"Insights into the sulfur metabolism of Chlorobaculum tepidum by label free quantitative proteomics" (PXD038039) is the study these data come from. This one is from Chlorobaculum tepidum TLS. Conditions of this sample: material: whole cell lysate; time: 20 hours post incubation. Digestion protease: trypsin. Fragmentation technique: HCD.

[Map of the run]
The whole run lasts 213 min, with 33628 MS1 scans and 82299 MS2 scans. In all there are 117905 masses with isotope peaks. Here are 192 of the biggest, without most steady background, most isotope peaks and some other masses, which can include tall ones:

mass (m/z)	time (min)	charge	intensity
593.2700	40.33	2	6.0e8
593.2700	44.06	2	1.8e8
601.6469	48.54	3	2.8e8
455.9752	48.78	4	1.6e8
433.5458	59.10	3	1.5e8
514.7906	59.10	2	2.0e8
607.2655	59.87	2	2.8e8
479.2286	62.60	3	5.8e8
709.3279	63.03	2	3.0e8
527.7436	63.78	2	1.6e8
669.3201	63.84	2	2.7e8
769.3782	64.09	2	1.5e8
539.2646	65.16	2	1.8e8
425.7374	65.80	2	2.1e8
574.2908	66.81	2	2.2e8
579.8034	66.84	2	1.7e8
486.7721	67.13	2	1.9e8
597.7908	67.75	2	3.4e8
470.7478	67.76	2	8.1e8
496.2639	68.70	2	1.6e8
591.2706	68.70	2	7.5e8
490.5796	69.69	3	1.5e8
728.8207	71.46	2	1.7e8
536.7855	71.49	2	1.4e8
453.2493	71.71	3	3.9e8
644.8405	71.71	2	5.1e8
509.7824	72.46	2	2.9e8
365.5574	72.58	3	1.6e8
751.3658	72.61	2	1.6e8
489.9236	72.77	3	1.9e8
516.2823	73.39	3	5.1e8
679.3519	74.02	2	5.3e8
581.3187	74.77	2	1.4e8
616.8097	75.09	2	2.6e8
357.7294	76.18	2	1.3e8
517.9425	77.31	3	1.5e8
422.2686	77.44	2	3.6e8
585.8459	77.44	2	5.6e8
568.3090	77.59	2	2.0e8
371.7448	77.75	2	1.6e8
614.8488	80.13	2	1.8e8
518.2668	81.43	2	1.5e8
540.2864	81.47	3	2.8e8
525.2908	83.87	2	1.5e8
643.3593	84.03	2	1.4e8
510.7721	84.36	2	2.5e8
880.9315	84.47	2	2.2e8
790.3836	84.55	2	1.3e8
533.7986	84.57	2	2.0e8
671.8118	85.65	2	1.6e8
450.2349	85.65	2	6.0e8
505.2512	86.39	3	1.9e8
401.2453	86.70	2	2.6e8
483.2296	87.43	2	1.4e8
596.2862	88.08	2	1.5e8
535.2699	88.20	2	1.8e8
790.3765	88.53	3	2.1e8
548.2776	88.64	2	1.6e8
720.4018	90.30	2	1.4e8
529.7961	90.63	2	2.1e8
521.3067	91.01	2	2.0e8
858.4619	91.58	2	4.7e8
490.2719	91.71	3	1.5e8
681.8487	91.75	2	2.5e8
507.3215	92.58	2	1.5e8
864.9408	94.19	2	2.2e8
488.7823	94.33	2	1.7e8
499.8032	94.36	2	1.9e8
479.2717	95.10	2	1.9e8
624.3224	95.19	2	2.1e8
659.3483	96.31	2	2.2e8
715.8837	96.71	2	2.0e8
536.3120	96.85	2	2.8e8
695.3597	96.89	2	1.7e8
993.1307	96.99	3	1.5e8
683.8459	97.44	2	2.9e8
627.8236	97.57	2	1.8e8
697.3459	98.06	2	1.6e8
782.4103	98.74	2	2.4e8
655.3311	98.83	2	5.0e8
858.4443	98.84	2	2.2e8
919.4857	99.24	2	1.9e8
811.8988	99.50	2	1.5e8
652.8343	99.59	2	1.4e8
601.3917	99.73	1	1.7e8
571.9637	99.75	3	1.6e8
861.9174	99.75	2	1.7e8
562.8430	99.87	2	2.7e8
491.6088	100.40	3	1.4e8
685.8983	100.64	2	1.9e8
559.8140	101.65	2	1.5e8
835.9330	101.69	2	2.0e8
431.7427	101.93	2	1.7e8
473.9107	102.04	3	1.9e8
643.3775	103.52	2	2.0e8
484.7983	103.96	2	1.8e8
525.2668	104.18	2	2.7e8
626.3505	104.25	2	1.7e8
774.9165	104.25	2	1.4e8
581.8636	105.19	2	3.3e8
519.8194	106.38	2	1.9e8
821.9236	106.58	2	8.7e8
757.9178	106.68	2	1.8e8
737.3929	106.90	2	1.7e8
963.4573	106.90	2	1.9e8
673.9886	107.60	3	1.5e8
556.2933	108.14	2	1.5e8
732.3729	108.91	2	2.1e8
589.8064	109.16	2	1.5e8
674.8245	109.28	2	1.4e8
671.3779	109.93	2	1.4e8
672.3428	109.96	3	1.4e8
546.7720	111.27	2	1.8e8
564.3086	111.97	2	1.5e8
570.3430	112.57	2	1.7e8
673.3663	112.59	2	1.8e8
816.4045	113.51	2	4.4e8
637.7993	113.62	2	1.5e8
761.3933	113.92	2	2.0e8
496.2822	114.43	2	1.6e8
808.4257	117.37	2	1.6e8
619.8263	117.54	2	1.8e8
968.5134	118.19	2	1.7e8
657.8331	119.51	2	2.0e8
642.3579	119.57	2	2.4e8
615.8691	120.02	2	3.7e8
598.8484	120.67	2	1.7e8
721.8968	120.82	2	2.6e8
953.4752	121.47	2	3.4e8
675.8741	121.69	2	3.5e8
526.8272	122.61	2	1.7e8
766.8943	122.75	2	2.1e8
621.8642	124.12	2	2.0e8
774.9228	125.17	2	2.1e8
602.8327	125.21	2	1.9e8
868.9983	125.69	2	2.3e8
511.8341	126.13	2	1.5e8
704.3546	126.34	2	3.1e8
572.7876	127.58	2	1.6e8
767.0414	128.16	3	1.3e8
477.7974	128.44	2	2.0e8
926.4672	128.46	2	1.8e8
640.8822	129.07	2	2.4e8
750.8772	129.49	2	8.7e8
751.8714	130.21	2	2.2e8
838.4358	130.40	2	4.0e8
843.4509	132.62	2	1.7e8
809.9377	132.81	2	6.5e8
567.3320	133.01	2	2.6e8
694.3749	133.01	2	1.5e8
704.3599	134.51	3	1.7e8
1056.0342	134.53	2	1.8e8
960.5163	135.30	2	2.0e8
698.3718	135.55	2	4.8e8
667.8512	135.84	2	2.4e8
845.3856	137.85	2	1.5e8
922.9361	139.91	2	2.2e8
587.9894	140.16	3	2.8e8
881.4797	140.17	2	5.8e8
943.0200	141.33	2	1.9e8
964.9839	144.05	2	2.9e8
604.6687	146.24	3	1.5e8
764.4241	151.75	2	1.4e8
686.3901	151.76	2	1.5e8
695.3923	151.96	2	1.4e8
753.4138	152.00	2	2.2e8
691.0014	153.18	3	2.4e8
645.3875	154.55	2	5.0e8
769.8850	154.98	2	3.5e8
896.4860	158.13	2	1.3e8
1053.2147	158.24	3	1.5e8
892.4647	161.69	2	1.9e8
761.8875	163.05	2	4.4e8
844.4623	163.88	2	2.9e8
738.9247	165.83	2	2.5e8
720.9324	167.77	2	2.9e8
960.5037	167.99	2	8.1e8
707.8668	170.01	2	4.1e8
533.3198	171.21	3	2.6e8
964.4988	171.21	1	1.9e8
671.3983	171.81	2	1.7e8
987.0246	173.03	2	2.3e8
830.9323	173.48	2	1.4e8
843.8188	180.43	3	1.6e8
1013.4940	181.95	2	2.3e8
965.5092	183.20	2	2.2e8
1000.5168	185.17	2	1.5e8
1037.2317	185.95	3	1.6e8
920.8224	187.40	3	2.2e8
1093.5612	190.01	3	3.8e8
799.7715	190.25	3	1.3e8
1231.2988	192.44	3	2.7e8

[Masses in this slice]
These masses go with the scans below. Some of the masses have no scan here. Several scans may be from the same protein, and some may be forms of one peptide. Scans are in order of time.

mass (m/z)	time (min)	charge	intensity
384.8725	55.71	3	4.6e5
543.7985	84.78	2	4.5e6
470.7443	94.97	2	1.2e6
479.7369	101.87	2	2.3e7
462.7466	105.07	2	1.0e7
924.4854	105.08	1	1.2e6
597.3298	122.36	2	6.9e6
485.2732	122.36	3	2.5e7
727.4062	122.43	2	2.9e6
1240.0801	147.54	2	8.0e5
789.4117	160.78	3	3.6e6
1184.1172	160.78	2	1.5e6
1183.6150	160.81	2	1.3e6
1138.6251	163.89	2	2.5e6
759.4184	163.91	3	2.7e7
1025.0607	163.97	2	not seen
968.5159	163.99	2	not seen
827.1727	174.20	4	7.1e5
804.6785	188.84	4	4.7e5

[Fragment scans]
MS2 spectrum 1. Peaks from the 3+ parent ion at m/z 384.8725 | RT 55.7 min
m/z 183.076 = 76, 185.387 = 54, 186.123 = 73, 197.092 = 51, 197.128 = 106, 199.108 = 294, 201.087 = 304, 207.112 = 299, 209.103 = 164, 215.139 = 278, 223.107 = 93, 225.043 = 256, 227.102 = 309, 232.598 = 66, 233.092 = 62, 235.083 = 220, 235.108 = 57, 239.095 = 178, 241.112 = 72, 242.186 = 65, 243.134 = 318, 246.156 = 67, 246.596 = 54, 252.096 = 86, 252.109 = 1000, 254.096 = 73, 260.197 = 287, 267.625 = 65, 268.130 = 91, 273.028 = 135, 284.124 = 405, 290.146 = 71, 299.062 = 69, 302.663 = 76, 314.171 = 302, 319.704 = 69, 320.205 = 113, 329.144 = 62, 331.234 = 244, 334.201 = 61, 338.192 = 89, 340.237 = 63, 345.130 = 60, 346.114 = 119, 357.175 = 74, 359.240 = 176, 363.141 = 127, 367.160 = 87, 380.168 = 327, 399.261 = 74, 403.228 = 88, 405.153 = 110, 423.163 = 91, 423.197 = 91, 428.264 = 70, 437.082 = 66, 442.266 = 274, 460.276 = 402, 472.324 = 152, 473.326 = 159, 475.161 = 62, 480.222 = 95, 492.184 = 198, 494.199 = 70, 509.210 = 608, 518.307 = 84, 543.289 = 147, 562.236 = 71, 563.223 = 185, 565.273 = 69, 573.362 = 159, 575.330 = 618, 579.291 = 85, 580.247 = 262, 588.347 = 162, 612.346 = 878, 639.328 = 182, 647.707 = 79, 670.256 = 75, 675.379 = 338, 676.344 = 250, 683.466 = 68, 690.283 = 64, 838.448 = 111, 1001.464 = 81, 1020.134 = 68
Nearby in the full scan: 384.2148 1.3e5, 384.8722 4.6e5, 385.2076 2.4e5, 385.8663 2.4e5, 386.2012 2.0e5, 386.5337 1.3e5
Possible identities:
1. NHQEAIEAIK | 0.99
Protein: Methylthioribose-1-phosphate isomerase (mtnA, Q8KBH1)
Peak labels: y2 (260.197) | y3 (331.234) | y4 (460.276) | y5 (573.362) | b2 (252.109) | b3 (380.168) | b4 (509.210) | b5 (580.247) | y2-H2O (242.186) | y4-H2O (442.266) | b2-NH3 (235.083) | b3-NH3 (363.141) | b4-NH3 (492.184) | b4-NH3^2+ (246.596) | b5-H2O (562.236) | b5-NH3 (563.223) | int(QEA) (329.144)
Likely interfering peptide: LEAYSGKLDR/3 at m/z 384.54, with b2 (243.134) | y2 (290.146) | b3 (314.171) | y3 (403.228) | y5 (588.347) | y6 (675.379)

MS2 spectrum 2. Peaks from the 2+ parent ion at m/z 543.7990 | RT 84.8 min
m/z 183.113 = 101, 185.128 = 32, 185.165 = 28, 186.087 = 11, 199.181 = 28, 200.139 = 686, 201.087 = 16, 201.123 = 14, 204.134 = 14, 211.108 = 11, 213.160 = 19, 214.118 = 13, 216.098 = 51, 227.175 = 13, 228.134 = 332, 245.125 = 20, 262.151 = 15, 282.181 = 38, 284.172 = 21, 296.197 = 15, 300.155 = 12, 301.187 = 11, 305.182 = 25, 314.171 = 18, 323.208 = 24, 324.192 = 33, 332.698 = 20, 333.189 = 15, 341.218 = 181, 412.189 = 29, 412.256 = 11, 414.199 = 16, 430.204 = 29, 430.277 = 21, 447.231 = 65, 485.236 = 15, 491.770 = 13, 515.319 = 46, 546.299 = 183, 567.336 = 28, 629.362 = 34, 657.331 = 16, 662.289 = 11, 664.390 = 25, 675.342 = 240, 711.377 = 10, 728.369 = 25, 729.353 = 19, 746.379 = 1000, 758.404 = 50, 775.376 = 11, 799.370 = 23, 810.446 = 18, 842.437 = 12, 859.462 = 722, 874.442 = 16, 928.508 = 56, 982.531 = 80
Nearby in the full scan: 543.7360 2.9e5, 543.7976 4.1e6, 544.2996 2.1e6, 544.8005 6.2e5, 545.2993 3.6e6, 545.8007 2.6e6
Possible identities:
1. NLIAEVNASR | 0.99
Protein: Methylthioribose-1-phosphate isomerase (mtnA, Q8KBH1)
Peak labels: y2 (262.151) | y3 (333.189) | y4 (447.231) | y5 (546.299) | y6 (675.342) | y7 (746.379) | y8 (859.462) | b2 (228.134) | b3 (341.218) | b4 (412.256) | y2-NH3 (245.125) | y4-NH3 (430.204) | y6-H2O (657.331) | y7-H2O (728.369) | y7-NH3 (729.353) | y8-NH3 (842.437) | b2-NH3 (211.108) | b3-H2O (323.208) | b3-NH3 (324.192) | a2 (200.139) | int(IA) (185.128) | int(NA) (186.087) | int(LI-CO) (199.181) | int(AE) (201.087) | int(VN) (214.118) | int(LI) (227.175) | int(AEV) (300.155) | int(IAE) (314.171) | int(AEVN) (414.199)

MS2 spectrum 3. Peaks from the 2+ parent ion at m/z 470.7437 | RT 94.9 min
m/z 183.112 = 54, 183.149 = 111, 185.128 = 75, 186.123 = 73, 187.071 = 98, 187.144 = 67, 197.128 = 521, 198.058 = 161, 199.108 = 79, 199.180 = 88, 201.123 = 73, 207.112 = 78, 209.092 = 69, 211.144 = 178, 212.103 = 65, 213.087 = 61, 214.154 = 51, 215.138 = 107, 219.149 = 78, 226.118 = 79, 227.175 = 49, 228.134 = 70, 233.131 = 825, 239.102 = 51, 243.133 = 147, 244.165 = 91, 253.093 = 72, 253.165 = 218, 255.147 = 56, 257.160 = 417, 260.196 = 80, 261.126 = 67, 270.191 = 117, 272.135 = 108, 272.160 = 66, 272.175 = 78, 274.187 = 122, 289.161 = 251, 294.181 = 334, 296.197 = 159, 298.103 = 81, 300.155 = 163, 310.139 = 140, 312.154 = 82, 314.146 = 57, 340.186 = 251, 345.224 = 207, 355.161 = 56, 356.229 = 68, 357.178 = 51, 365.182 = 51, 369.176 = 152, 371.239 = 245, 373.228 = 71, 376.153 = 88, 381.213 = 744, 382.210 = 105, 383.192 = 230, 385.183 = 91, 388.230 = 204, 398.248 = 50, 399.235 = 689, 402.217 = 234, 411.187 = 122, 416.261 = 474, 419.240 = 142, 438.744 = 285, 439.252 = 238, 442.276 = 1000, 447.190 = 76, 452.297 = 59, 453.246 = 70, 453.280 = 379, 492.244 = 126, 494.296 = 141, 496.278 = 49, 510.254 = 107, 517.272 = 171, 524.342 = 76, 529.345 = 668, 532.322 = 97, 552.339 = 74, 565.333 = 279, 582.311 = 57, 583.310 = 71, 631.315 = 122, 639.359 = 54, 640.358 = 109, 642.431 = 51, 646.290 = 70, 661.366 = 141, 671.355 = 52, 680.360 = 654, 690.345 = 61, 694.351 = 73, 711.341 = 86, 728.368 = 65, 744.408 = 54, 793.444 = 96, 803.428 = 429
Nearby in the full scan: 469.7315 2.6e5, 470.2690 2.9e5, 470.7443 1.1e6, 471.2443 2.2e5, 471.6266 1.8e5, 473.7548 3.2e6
Possible identities:
1. M(+15.99)IDAISFK | 0.99
Protein: Methylthioribose-1-phosphate isomerase (mtnA, Q8KBH1)
Peak labels: y2 (294.181) | y3 (381.213) | y4 (494.296) | y5 (565.333) | y6 (680.360) | y7 (793.444) | b2 (261.126) | b3 (376.153) | b4 (447.190) | b2-CH4SO (197.128) | b3-CH4SO (312.154) | b4-CH4SO (383.192) | b5-CH4SO (496.278) | b6-CH4SO (583.310) | a2 (233.131) | precursor-CH4SO^2+ (438.744)

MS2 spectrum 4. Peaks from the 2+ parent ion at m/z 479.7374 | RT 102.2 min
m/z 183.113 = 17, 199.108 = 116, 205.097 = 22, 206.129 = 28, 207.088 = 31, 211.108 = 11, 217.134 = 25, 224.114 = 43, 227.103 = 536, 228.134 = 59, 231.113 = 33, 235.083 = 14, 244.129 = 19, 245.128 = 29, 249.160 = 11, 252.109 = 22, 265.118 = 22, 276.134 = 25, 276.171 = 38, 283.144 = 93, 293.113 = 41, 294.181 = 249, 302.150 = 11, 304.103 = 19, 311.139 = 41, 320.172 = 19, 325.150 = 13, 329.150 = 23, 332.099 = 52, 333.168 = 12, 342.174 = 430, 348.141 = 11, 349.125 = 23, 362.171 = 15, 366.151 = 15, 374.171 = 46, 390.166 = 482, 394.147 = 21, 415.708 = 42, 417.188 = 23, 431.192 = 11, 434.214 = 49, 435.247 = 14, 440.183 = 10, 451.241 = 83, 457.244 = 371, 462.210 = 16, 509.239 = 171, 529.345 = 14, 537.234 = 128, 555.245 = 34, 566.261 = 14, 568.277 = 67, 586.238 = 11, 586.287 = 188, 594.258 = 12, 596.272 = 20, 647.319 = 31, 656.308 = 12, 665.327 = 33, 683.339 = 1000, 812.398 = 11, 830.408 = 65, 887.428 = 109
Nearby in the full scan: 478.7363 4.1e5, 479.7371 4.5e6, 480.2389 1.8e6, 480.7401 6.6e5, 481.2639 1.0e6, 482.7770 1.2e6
Possible identities:
1. AGFPEYFK | 0.99
Protein: Methylthioribose-1-phosphate isomerase (mtnA, Q8KBH1)
Peak labels: y2 (294.181) | y3 (457.244) | y4 (586.287) | y5 (683.339) | y5^2+ (342.174) | y6 (830.408) | y6^2+ (415.708) | y7 (887.428) | b3 (276.134) | y2-H2O (276.171) | y4-H2O (568.277) | y5-H2O (665.327) | y5-H2O^2+ (333.168) | y6-H2O (812.398) | int(PE-CO) (199.108) | int(GF) (205.097) | int(FP-CO) (217.134) | int(PE) (227.103) | int(FP) (245.128) | int(EY-CO) (265.118) | int(YF-CO) (283.144) | int(EY) (293.113) | int(GFP) (302.150) | int(YF) (311.139) | int(FPE) (374.171) | int(PEY) (390.166) | int(GFPE) (431.192) | int(EYF) (440.183) | int(FPEY) (537.234)

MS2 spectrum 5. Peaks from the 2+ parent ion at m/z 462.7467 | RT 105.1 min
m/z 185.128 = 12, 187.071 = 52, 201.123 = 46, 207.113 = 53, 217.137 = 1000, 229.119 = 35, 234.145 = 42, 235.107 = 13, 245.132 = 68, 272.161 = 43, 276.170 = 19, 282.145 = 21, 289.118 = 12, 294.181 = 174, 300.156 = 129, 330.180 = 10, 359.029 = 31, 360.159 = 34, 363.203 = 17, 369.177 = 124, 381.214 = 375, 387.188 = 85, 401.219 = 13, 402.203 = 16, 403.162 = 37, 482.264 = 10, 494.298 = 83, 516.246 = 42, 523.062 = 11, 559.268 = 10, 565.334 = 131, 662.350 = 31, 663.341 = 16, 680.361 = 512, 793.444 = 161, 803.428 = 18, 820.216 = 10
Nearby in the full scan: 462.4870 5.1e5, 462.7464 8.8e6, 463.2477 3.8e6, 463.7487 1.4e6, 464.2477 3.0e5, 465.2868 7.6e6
Against scan 3, this peptide measures about 15.99 Da lighter. Recurring here: that scan's y2, y3, y4, y5, y6 and y7. Moved by the same mass: scan 3's b2 to 245.132, b3 to 360.159.
Possible identities:
1. MIDAISFK | 0.99
Protein: Methylthioribose-1-phosphate isomerase (mtnA, Q8KBH1)
Peak labels: y2 (294.181) | y3 (381.214) | y4 (494.298) | y5 (565.334) | y6 (680.361) | y7 (793.444) | b2 (245.132) | b3 (360.159) | y2-H2O (276.170) | y3-H2O (363.203) | y6-H2O (662.350) | y6-NH3 (663.341) | a2 (217.137) | int(AI) (185.128) | int(DA) (187.071) | int(IS) (201.123) | int(SF-CO) (207.113) | int(ID) (229.119) | int(SF) (235.107) | int(AIS) (272.161) | int(IDA) (300.156) | int(DAIS) (387.188)

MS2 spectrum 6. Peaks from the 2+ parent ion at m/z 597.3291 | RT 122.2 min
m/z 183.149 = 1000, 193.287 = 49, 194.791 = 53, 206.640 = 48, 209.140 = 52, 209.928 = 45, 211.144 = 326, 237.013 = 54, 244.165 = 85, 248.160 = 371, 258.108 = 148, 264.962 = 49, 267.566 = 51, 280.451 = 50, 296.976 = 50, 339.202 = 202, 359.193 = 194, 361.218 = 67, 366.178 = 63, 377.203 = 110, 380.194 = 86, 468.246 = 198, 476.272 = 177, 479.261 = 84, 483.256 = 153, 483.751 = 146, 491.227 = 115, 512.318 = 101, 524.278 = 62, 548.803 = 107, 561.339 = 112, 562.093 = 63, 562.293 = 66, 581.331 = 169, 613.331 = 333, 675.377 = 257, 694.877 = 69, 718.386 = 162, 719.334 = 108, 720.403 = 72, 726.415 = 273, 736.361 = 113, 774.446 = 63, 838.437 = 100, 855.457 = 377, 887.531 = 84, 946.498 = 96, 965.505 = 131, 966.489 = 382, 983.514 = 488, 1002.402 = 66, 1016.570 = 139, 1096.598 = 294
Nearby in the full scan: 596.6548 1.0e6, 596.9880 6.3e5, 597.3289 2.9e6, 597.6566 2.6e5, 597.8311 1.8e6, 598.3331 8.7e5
Possible identities:
1. PLQEIHVETK | 0.99
Protein: Methylthioribose-1-phosphate isomerase (mtnA, Q8KBH1)
Peak labels: y2 (248.160) | y3 (377.203) | y4 (476.272) | y5 (613.331) | y6 (726.415) | y7 (855.457) | y8 (983.514) | y9 (1096.598) | y9^2+ (548.803) | b2 (211.144) | b3 (339.202) | b4 (468.246) | b5 (581.331) | b6 (718.386) | b8 (946.498) | b9^2+ (524.278) | y3-H2O (359.193) | y7-NH3 (838.437) | y8-H2O (965.505) | y8-NH3 (966.489) | y8-H2O^2+ (483.256) | y8-NH3^2+ (483.751) | a2 (183.149) | int(QE) (258.108) | int(HVE) (366.178) | int(EIH) (380.194) | int(EIHV) (479.261)

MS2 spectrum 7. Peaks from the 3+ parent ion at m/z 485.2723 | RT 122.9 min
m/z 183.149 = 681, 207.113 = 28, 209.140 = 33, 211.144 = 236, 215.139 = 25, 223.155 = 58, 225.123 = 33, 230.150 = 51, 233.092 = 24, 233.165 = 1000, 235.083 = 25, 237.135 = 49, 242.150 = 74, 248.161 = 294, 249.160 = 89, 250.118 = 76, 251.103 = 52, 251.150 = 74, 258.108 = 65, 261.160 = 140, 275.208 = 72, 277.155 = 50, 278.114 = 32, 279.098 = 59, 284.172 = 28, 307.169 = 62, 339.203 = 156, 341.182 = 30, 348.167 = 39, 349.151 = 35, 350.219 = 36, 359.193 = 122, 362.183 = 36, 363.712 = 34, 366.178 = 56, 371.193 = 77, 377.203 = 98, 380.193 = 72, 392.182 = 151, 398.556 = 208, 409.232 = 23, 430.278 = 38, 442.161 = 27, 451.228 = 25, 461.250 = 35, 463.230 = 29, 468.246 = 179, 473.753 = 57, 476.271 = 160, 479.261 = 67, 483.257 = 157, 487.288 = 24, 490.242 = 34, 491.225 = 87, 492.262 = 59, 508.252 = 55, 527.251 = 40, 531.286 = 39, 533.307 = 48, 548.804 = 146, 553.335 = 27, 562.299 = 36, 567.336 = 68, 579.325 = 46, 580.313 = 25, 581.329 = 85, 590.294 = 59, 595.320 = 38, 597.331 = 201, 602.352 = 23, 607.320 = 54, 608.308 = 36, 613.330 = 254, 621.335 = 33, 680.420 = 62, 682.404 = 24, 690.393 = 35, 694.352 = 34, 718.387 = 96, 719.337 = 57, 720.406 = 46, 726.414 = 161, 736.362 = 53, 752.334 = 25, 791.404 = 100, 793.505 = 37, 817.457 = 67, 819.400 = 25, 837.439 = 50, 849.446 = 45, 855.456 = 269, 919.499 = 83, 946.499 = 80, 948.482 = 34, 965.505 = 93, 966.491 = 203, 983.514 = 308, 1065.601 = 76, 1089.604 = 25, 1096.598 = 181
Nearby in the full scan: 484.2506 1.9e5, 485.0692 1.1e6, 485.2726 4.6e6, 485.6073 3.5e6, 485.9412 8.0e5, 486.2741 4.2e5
Against scan 6, the neutral mass is about 260.15 Da heavier. The two peak together, so the shorter may have broken off the longer in the ion source. Shared peaks include scan 6's y3, y4, y5, y6, y7, y8, y9 and y9^2+.
Possible identities:
1. FLPLQEIHVETK | 0.99
Protein: Methylthioribose-1-phosphate isomerase (mtnA, Q8KBH1)
Peak labels: y2 (248.161) | y3 (377.203) | y4 (476.271) | y5 (613.330) | y5^2+ (307.169) | y6 (726.414) | y6^2+ (363.712) | y7 (855.456) | y8 (983.514) | y8^2+ (492.262) | y9 (1096.598) | y9^2+ (548.804) | y10^2+ (597.331) | y10^3+ (398.556) | b2 (261.160) | y2-H2O (230.150) | y3-H2O (359.193) | y5-H2O (595.320) | y7-H2O (837.439) | y8-H2O (965.505) | y8-NH3 (966.491) | y8-H2O^2+ (483.257) | a2 (233.165) | int(LP-CO) (183.149) | int(HV-CO) (209.140) | int(LP) (211.144) | int(IH-CO) (223.155) | int(HV) (237.135) | int(LQ) (242.150) | int(IH) (251.150) | int(QE) (258.108) | int(PLQ) (339.203) | int(HVE-H2O) (348.167) | int(IHV) (350.219) | int(EIH-H2O) (362.183) | int(HVE) (366.178) | int(LQE) (371.193) | int(EIH) (380.193) | int(PLQE) (468.246) | int(EIHV) (479.261) | int(QEIH) (508.252) | int(PLQEI) (581.329) | int(PLQEIH) (718.387)

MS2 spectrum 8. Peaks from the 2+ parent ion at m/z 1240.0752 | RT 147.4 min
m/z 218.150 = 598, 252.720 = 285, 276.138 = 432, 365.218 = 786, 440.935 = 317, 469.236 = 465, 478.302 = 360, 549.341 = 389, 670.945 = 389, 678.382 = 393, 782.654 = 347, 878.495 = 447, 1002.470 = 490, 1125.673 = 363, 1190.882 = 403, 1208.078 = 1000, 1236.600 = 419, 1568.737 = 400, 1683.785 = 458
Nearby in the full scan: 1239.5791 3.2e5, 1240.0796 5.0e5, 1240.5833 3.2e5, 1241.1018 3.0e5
Possible identities:
1. KM(+15.99)QEVYDANFENDSLEALFAK selected as M+1 | 0.90
2. KM(+15.99)Q(+0.98)EVYDANFENDSLEALFAK | 0.05
Protein: Methylthioribose-1-phosphate isomerase (mtnA, Q8KBH1)
Peak labels, taking the likeliest candidate: y2 (218.150) | y3 (365.218) | y4 (478.302) | y5 (549.341) | y6 (678.382) | y8 (878.495) | y11 (1236.600) | y15 (1683.785) | b2 (276.138) | b4-CH4SO (469.236)

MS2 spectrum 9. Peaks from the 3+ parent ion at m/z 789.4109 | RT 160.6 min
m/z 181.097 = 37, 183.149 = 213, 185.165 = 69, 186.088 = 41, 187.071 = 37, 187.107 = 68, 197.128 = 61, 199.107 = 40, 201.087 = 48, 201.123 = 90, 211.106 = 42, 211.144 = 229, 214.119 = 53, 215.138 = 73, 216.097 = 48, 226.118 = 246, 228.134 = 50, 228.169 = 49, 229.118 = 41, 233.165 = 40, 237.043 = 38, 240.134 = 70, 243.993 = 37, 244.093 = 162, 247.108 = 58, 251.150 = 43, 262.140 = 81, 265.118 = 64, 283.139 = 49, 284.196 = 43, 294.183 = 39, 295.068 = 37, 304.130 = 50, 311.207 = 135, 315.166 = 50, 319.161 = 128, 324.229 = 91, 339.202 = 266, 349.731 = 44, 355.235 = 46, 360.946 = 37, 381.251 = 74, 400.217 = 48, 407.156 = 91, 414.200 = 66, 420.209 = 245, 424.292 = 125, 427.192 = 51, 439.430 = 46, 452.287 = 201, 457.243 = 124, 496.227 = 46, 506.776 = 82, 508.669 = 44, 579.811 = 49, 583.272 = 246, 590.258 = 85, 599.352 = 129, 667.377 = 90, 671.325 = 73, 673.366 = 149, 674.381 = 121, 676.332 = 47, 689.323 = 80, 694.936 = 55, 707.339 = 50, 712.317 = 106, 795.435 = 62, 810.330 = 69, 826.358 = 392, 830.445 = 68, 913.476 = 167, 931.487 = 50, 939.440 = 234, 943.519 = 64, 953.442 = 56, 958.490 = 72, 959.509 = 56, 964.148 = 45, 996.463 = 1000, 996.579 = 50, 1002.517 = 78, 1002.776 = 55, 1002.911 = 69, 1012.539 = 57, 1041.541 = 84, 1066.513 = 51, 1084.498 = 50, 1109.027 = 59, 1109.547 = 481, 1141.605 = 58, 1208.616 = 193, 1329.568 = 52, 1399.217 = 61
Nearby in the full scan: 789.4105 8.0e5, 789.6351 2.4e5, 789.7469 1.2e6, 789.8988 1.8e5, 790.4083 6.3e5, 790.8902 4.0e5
Possible identities:
1. GAPLIGASAGYTVVLGINEYTGDK | 0.99
Protein: Methylthioribose-1-phosphate isomerase (mtnA, Q8KBH1)
Peak labels: y2 (262.140) | y3 (319.161) | y4 (420.209) | y5 (583.272) | y6 (712.317) | y7 (826.358) | y8 (939.440) | y9 (996.463) | y10 (1109.547) | y11 (1208.616) | b3 (226.118) | b4 (339.202) | b5 (452.287) | b8 (667.377) | b10 (795.435) | b11 (958.490) | b12-H2O (1041.541) | a4 (311.207) | a5 (424.292) | int(PL-CO) (183.149) | int(TV) (201.123) | int(PL) (211.144) | int(GAS) (216.097) | int(IN) (228.134) | int(NE) (244.093) | int(YT-H2O) (247.108) | int(YT) (265.118) | int(LIG) (284.196) | int(PLI) (324.229) | int(LIGA) (355.235) | int(PLIG) (381.251) | int(NEY) (407.156) | int(GINE) (414.200)

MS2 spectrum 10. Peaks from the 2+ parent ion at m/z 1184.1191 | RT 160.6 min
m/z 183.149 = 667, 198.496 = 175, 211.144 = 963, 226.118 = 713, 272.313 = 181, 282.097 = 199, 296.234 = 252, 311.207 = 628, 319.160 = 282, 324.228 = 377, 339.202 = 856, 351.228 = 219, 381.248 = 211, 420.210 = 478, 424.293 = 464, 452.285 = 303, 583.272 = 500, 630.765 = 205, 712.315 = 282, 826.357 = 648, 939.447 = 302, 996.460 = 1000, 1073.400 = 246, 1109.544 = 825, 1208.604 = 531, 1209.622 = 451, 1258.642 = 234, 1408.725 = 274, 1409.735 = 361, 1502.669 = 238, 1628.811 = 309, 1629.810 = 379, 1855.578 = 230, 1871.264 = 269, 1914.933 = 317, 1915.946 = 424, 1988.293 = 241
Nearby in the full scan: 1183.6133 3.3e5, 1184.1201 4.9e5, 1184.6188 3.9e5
Possible identities:
1. GAPLIGASAGYTVVLGINEYTGDK selected as M+1 | 0.99
Protein: Methylthioribose-1-phosphate isomerase (mtnA, Q8KBH1)
Peak labels: y3 (319.160) | y4 (420.210) | y5 (583.272) | y6 (712.315) | y7 (826.357) | y8 (939.447) | y9 (996.460) | y10 (1109.544) | y11 (1208.604) | y13 (1408.725) | y15 (1628.811) | y19 (1914.933) | b3 (226.118) | b4 (339.202) | b5 (452.285) | a4 (311.207) | a5 (424.293) | int(PL-CO) (183.149) | int(PL) (211.144) | int(PLI) (324.228) | int(PLIG) (381.248) | y13 isotope (1409.735) | y15 isotope (1629.810) | y19 isotope (1915.946)

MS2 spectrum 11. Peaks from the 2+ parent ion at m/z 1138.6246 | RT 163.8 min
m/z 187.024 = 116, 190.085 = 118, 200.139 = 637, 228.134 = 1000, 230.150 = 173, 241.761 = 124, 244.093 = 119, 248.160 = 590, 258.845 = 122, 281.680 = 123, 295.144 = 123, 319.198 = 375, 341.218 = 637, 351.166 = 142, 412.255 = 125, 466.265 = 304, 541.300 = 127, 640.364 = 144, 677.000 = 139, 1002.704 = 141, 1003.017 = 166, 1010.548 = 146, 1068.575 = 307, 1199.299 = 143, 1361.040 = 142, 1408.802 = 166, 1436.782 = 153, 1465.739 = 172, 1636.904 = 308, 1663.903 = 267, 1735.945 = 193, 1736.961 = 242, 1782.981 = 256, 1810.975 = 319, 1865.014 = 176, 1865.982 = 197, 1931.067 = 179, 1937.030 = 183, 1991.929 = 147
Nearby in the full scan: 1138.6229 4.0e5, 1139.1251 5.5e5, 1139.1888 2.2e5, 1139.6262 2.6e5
Compared with scan 2, this peptide measures about 1189.65 Da heavier. Recurring here: that scan's b2, b3 and b4. Shifted by that mass: that scan's y5 to 1735.945 (y16 here).
Possible identities:
1. NLIAEVNASRPTAVNLFFATK | 0.99
Protein: Methylthioribose-1-phosphate isomerase (mtnA, Q8KBH1)
Peak labels: y2 (248.160) | y3 (319.198) | y4 (466.265) | y16 (1735.945) | b2 (228.134) | b3 (341.218) | b4 (412.255) | b5 (541.300) | b6 (640.364) | b10 (1068.575) | b14 (1436.782) | b16 (1663.903) | b17 (1810.975) | y2-H2O (230.150) | a2 (200.139) | a17 (1782.981) | int(FF) (295.144) | y16 isotope (1736.961)

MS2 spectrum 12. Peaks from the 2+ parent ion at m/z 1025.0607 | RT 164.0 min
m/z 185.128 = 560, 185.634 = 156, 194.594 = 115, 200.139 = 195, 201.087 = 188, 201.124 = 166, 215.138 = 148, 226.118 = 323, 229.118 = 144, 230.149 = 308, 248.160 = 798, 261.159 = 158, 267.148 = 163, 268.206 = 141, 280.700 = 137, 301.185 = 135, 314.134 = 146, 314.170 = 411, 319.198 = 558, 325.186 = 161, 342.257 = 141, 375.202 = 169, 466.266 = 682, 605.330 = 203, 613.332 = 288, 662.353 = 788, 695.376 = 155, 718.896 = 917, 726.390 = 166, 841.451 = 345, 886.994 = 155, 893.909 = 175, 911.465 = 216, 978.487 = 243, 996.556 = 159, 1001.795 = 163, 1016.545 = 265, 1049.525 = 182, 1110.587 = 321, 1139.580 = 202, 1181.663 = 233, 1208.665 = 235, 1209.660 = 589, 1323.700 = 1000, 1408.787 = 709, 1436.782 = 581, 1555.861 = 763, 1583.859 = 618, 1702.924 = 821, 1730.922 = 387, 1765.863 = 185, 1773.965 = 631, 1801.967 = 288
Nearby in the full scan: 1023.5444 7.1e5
Against scan 11, this peptide measures about 227.13 Da lighter. Recurring here: that scan's y2, y3 and y4. Shifted by that mass: scan 11's b4 to 185.128 (b2 here), b5 to 314.170 (b3 here), b10 to 841.451 (b8 here), b14 to 1209.660 (b12 here), b16 to 1436.782 (b14 here).
Possible identities:
1. IAEVNASRPTAVNLFFATK | 0.99
Protein: Methylthioribose-1-phosphate isomerase (mtnA, Q8KBH1)
Peak labels: y2 (248.160) | y3 (319.198) | y4 (466.266) | y5 (613.332) | y11 (1208.665) | b2 (185.128) | b3 (314.170) | b8 (841.451) | b11 (1110.587) | b12 (1209.660) | b12^2+ (605.330) | b13 (1323.700) | b13^2+ (662.353) | b14 (1436.782) | b14^2+ (718.896) | b15 (1583.859) | b16 (1730.922) | b17 (1801.967) | y2-H2O (230.149) | y3-H2O (301.185) | a12 (1181.663) | a14 (1408.787) | a15 (1555.861) | a16 (1702.924) | a17 (1773.965) | precursor-NH3^2+ (1016.545) | int(AE) (201.087) | int(EV-CO) (201.124) | int(EV) (229.118) | int(LF) (261.159) | int(NLF) (375.202)

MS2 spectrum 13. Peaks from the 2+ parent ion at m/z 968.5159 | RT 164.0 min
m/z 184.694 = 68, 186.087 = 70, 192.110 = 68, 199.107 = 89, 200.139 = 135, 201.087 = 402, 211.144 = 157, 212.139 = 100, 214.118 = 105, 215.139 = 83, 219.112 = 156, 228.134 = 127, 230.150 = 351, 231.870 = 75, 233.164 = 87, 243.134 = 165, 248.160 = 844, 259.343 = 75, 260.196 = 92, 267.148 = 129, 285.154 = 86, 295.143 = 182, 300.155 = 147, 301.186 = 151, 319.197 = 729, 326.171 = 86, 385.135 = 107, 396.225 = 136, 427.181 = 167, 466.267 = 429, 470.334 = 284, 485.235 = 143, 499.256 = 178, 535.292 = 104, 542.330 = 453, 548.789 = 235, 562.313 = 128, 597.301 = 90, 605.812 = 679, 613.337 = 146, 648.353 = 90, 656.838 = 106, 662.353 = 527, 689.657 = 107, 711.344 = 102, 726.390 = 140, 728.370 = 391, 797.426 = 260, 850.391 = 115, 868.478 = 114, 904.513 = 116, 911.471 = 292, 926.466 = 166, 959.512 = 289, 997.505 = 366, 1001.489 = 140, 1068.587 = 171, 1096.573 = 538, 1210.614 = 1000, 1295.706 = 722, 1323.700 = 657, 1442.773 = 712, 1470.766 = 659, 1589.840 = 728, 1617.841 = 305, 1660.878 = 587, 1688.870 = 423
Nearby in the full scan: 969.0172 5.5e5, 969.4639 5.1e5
Relative to scan 12, the neutral mass is about 113.09 Da lighter. The peaks in common include scan 12's y2, y3, y4 and y5. Shifted by that mass, divided by the ion's charge: scan 12's b3 to 201.087 (b2 here), b8 to 728.370 (b7 here), b11 to 997.505 (b10 here), b12 to 1096.573 (b11 here), b12^2+ to 548.789 (b11^2+ here).
Possible identities:
1. AEVNASRPTAVNLFFATK | 0.99
Protein: Methylthioribose-1-phosphate isomerase (mtnA, Q8KBH1)
Peak labels: y2 (248.160) | y3 (319.197) | y4 (466.267) | y5 (613.337) | y16^2+ (868.478) | b2 (201.087) | b3 (300.155) | b5 (485.235) | b7 (728.370) | b9 (926.466) | b10 (997.505) | b10^2+ (499.256) | b11 (1096.573) | b11^2+ (548.789) | b12 (1210.614) | b12^2+ (605.812) | b13 (1323.700) | b13^2+ (662.353) | b14 (1470.766) | b15 (1617.841) | b16 (1688.870) | y2-H2O (230.150) | y3-H2O (301.186) | b7-NH3 (711.344) | b12-NH3^2+ (597.301) | a13 (1295.706) | a14 (1442.773) | a15 (1589.840) | a16 (1660.878) | precursor-H2O^2+ (959.512) | int(NA) (186.087) | int(PT) (199.107) | int(NL-CO) (200.139) | int(VN) (214.118) | int(FA) (219.112) | int(NL) (228.134) | int(FF-CO) (267.148) | int(VNA) (285.154) | int(FF) (295.143)

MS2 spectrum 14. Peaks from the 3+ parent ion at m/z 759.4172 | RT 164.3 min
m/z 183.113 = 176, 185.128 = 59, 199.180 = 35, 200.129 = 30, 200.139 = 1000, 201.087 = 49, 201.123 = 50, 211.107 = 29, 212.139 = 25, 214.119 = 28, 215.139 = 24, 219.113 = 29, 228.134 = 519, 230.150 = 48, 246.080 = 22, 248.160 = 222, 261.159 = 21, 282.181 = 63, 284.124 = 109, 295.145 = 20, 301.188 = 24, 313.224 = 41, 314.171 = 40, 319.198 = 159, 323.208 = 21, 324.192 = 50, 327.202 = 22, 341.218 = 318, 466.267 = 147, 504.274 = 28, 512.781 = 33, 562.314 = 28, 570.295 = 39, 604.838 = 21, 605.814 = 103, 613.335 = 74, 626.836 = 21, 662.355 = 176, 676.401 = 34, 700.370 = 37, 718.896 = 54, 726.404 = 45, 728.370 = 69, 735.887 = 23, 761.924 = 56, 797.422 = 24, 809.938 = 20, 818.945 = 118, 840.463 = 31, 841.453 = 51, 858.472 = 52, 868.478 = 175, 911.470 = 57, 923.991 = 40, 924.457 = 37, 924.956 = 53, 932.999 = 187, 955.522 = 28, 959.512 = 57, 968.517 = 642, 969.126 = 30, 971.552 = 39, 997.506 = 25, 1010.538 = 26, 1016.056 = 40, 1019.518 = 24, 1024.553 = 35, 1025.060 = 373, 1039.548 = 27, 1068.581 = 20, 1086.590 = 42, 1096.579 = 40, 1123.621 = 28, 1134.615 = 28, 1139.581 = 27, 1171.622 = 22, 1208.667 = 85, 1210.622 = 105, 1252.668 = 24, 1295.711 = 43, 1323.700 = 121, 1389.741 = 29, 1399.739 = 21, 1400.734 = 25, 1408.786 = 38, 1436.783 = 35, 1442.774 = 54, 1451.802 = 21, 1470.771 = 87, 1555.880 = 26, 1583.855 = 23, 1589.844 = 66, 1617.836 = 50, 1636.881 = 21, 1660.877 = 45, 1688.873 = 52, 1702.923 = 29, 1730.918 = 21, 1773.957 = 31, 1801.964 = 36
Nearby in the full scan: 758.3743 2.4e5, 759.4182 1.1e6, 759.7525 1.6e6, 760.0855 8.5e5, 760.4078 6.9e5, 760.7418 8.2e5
The same neutral mass as scan 11, in a different charge state. The peaks in common include scan 11's b2, b3, b10, b14, y2, y3 and y4.
Possible identities:
1. NLIAEVNASRPTAVNLFFATK | 0.99
Protein: Methylthioribose-1-phosphate isomerase (mtnA, Q8KBH1)
Peak labels: y2 (248.160) | y3 (319.198) | y4 (466.267) | y5 (613.335) | y7 (840.463) | y11 (1208.667) | y11^2+ (604.838) | y13 (1451.802) | y13^2+ (726.404) | y14^2+ (761.924) | y15 (1636.881) | y15^2+ (818.945) | y16^2+ (868.478) | y17^2+ (932.999) | y18^2+ (968.517) | y19^2+ (1025.060) | b2 (228.134) | b3 (341.218) | b10 (1068.581) | b14 (1436.783) | b14^2+ (718.896) | y2-H2O (230.150) | y3-H2O (301.188) | y15-H2O^2+ (809.938) | y17-H2O^2+ (923.991) | y18-H2O^2+ (959.512) | y19-H2O^2+ (1016.056) | b2-NH3 (211.107) | b3-H2O (323.208) | b3-NH3 (324.192) | a2 (200.139) | a3 (313.224) | a14 (1408.786) | int(IA) (185.128) | int(AE) (201.087) | int(VN) (214.119) | int(FA) (219.113) | int(LF) (261.159) | int(FF) (295.145) | int(IAE) (314.171) | int(VNL) (327.202)

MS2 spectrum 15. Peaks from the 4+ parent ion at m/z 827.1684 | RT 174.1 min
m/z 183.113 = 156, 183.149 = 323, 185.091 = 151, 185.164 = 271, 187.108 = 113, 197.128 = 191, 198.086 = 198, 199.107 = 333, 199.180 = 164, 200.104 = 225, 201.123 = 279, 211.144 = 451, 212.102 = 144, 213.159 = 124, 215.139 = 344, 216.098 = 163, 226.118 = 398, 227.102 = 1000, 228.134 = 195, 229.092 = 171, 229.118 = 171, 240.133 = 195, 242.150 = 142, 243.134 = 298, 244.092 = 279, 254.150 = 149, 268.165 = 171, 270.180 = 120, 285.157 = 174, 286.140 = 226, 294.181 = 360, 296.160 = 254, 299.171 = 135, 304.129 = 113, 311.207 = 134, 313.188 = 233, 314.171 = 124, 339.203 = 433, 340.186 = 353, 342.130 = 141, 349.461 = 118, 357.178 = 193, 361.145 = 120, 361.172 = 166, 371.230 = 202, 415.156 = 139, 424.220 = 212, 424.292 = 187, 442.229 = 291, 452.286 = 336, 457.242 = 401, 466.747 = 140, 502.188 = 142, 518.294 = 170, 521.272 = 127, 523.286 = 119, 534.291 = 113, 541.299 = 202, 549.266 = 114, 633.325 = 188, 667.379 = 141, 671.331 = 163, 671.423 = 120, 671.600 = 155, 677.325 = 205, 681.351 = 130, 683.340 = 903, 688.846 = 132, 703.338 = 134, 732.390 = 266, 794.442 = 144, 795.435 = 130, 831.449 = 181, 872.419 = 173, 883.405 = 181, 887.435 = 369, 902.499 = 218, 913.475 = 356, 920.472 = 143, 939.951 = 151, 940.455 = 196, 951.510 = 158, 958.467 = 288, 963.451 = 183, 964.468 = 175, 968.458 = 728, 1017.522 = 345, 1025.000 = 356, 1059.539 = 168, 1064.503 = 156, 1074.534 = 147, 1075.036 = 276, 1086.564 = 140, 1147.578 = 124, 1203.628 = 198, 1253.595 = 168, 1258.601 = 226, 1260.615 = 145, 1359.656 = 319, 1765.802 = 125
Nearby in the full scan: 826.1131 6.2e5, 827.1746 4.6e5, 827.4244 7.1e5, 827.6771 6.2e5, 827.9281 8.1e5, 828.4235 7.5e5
Compared with scan 9, the neutral mass is about 939.43 Da heavier. The peaks in common include that scan's b3, b4, b5, b8 and b10. Moved by the same mass: scan 9's y3 to 1258.601 (y11 here), y4 to 1359.656 (y12 here), y7 to 1765.802 (y15 here).
Possible identities:
1. GAPLIGASAGYTVVLGINEYTGDKAGFPEYFK | 0.90
Protein: Methylthioribose-1-phosphate isomerase (mtnA, Q8KBH1)
Peak labels: y2 (294.181) | y3 (457.242) | y5 (683.340) | y7 (887.435) | y8 (958.467) | y9 (1086.564) | y11 (1258.601) | y12 (1359.656) | y15 (1765.802) | y15^2+ (883.405) | y16^2+ (939.951) | y17^2+ (968.458) | y18^2+ (1025.000) | y19^2+ (1074.534) | b3 (226.118) | b4 (339.203) | b5 (452.286) | b8 (667.379) | b10 (795.435) | b12 (1059.539) | y8-H2O (940.455) | y12-H2O^2+ (671.331) | a4 (311.207) | a5 (424.292) | int(GAS-H2O) (198.086) | int(GAS) (216.098) | int(IGA) (242.150) | int(VLG) (270.180) | int(GIN) (285.157) | int(INE) (357.178) | y19^2+ isotope (1075.036)

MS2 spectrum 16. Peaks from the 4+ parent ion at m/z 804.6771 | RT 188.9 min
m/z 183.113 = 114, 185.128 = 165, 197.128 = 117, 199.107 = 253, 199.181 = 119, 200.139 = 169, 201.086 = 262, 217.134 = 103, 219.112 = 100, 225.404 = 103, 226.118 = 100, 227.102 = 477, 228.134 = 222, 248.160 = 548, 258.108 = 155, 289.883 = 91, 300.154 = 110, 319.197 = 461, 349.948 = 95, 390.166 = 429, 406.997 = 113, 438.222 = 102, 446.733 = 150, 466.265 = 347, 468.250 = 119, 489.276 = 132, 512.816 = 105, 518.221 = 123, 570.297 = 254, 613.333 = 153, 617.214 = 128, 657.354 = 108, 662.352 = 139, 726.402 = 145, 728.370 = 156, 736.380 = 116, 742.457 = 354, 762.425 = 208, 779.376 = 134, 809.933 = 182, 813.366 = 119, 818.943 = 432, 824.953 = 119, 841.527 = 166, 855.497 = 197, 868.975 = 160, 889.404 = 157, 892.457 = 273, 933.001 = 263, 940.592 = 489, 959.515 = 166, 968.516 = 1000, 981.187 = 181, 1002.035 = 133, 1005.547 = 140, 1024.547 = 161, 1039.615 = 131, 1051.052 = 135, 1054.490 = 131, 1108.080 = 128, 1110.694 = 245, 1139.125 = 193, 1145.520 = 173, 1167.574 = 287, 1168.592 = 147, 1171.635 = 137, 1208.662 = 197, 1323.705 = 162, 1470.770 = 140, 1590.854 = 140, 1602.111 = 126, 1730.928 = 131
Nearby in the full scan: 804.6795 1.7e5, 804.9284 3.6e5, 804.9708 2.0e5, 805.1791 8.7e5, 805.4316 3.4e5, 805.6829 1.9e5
Against scan 11, this peptide measures about 939.44 Da heavier. Shared peaks include that scan's y2, y3 and y4. Moved by the same mass: that scan's b2 to 1167.574 (b10 here).
Possible identities:
1. AGFPEYFKNLIAEVNASRPTAVNLFFATK | 0.90
Protein: Methylthioribose-1-phosphate isomerase (mtnA, Q8KBH1)
Peak labels: y2 (248.160) | y3 (319.197) | y4 (466.265) | y5 (613.333) | y11 (1208.662) | y13^2+ (726.402) | y15^2+ (818.943) | y17^2+ (933.001) | y18^2+ (968.516) | y26^2+ (1470.770) | b9 (1054.490) | b10 (1167.574) | y15-H2O^2+ (809.933) | y18-H2O^2+ (959.515) | int(AEV) (300.154) | int(PEY) (390.166) | int(PEYFKN) (779.376)

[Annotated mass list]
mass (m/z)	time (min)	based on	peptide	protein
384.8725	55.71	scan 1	NHQEAIEAIK	mtnA
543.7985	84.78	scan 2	NLIAEVNASR	mtnA
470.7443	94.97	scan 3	M(+15.99)IDAISFK	mtnA
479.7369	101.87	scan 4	AGFPEYFK	mtnA
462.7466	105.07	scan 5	MIDAISFK	mtnA
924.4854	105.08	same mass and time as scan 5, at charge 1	MIDAISFK	mtnA
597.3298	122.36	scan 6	PLQEIHVETK	mtnA
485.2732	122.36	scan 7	FLPLQEIHVETK	mtnA
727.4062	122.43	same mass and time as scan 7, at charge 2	FLPLQEIHVETK	mtnA
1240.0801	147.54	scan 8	KM(+15.99)QEVYDANFENDSLEALFAK selected as M+1	mtnA
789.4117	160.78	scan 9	GAPLIGASAGYTVVLGINEYTGDK	mtnA
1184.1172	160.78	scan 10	GAPLIGASAGYTVVLGINEYTGDK selected as M+1	mtnA
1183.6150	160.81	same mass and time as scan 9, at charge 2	GAPLIGASAGYTVVLGINEYTGDK	mtnA
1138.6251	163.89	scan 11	NLIAEVNASRPTAVNLFFATK	mtnA
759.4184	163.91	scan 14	NLIAEVNASRPTAVNLFFATK	mtnA
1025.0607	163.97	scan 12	IAEVNASRPTAVNLFFATK	mtnA
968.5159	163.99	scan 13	AEVNASRPTAVNLFFATK	mtnA
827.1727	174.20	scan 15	GAPLIGASAGYTVVLGINEYTGDKAGFPEYFK	mtnA
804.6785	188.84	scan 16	AGFPEYFKNLIAEVNASRPTAVNLFFATK	mtnA

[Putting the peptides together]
- Scans 1, 2, 3, 4, 5, 6, 7, 8, 9, 10, 11, 12, 13, 14, 15 and 16: 13 peptides of Methylthioribose-1-phosphate isomerase (mtnA, Q8KBH1). These scans cover residues 1-8, 19-40 and 46-119 of its 354 residues.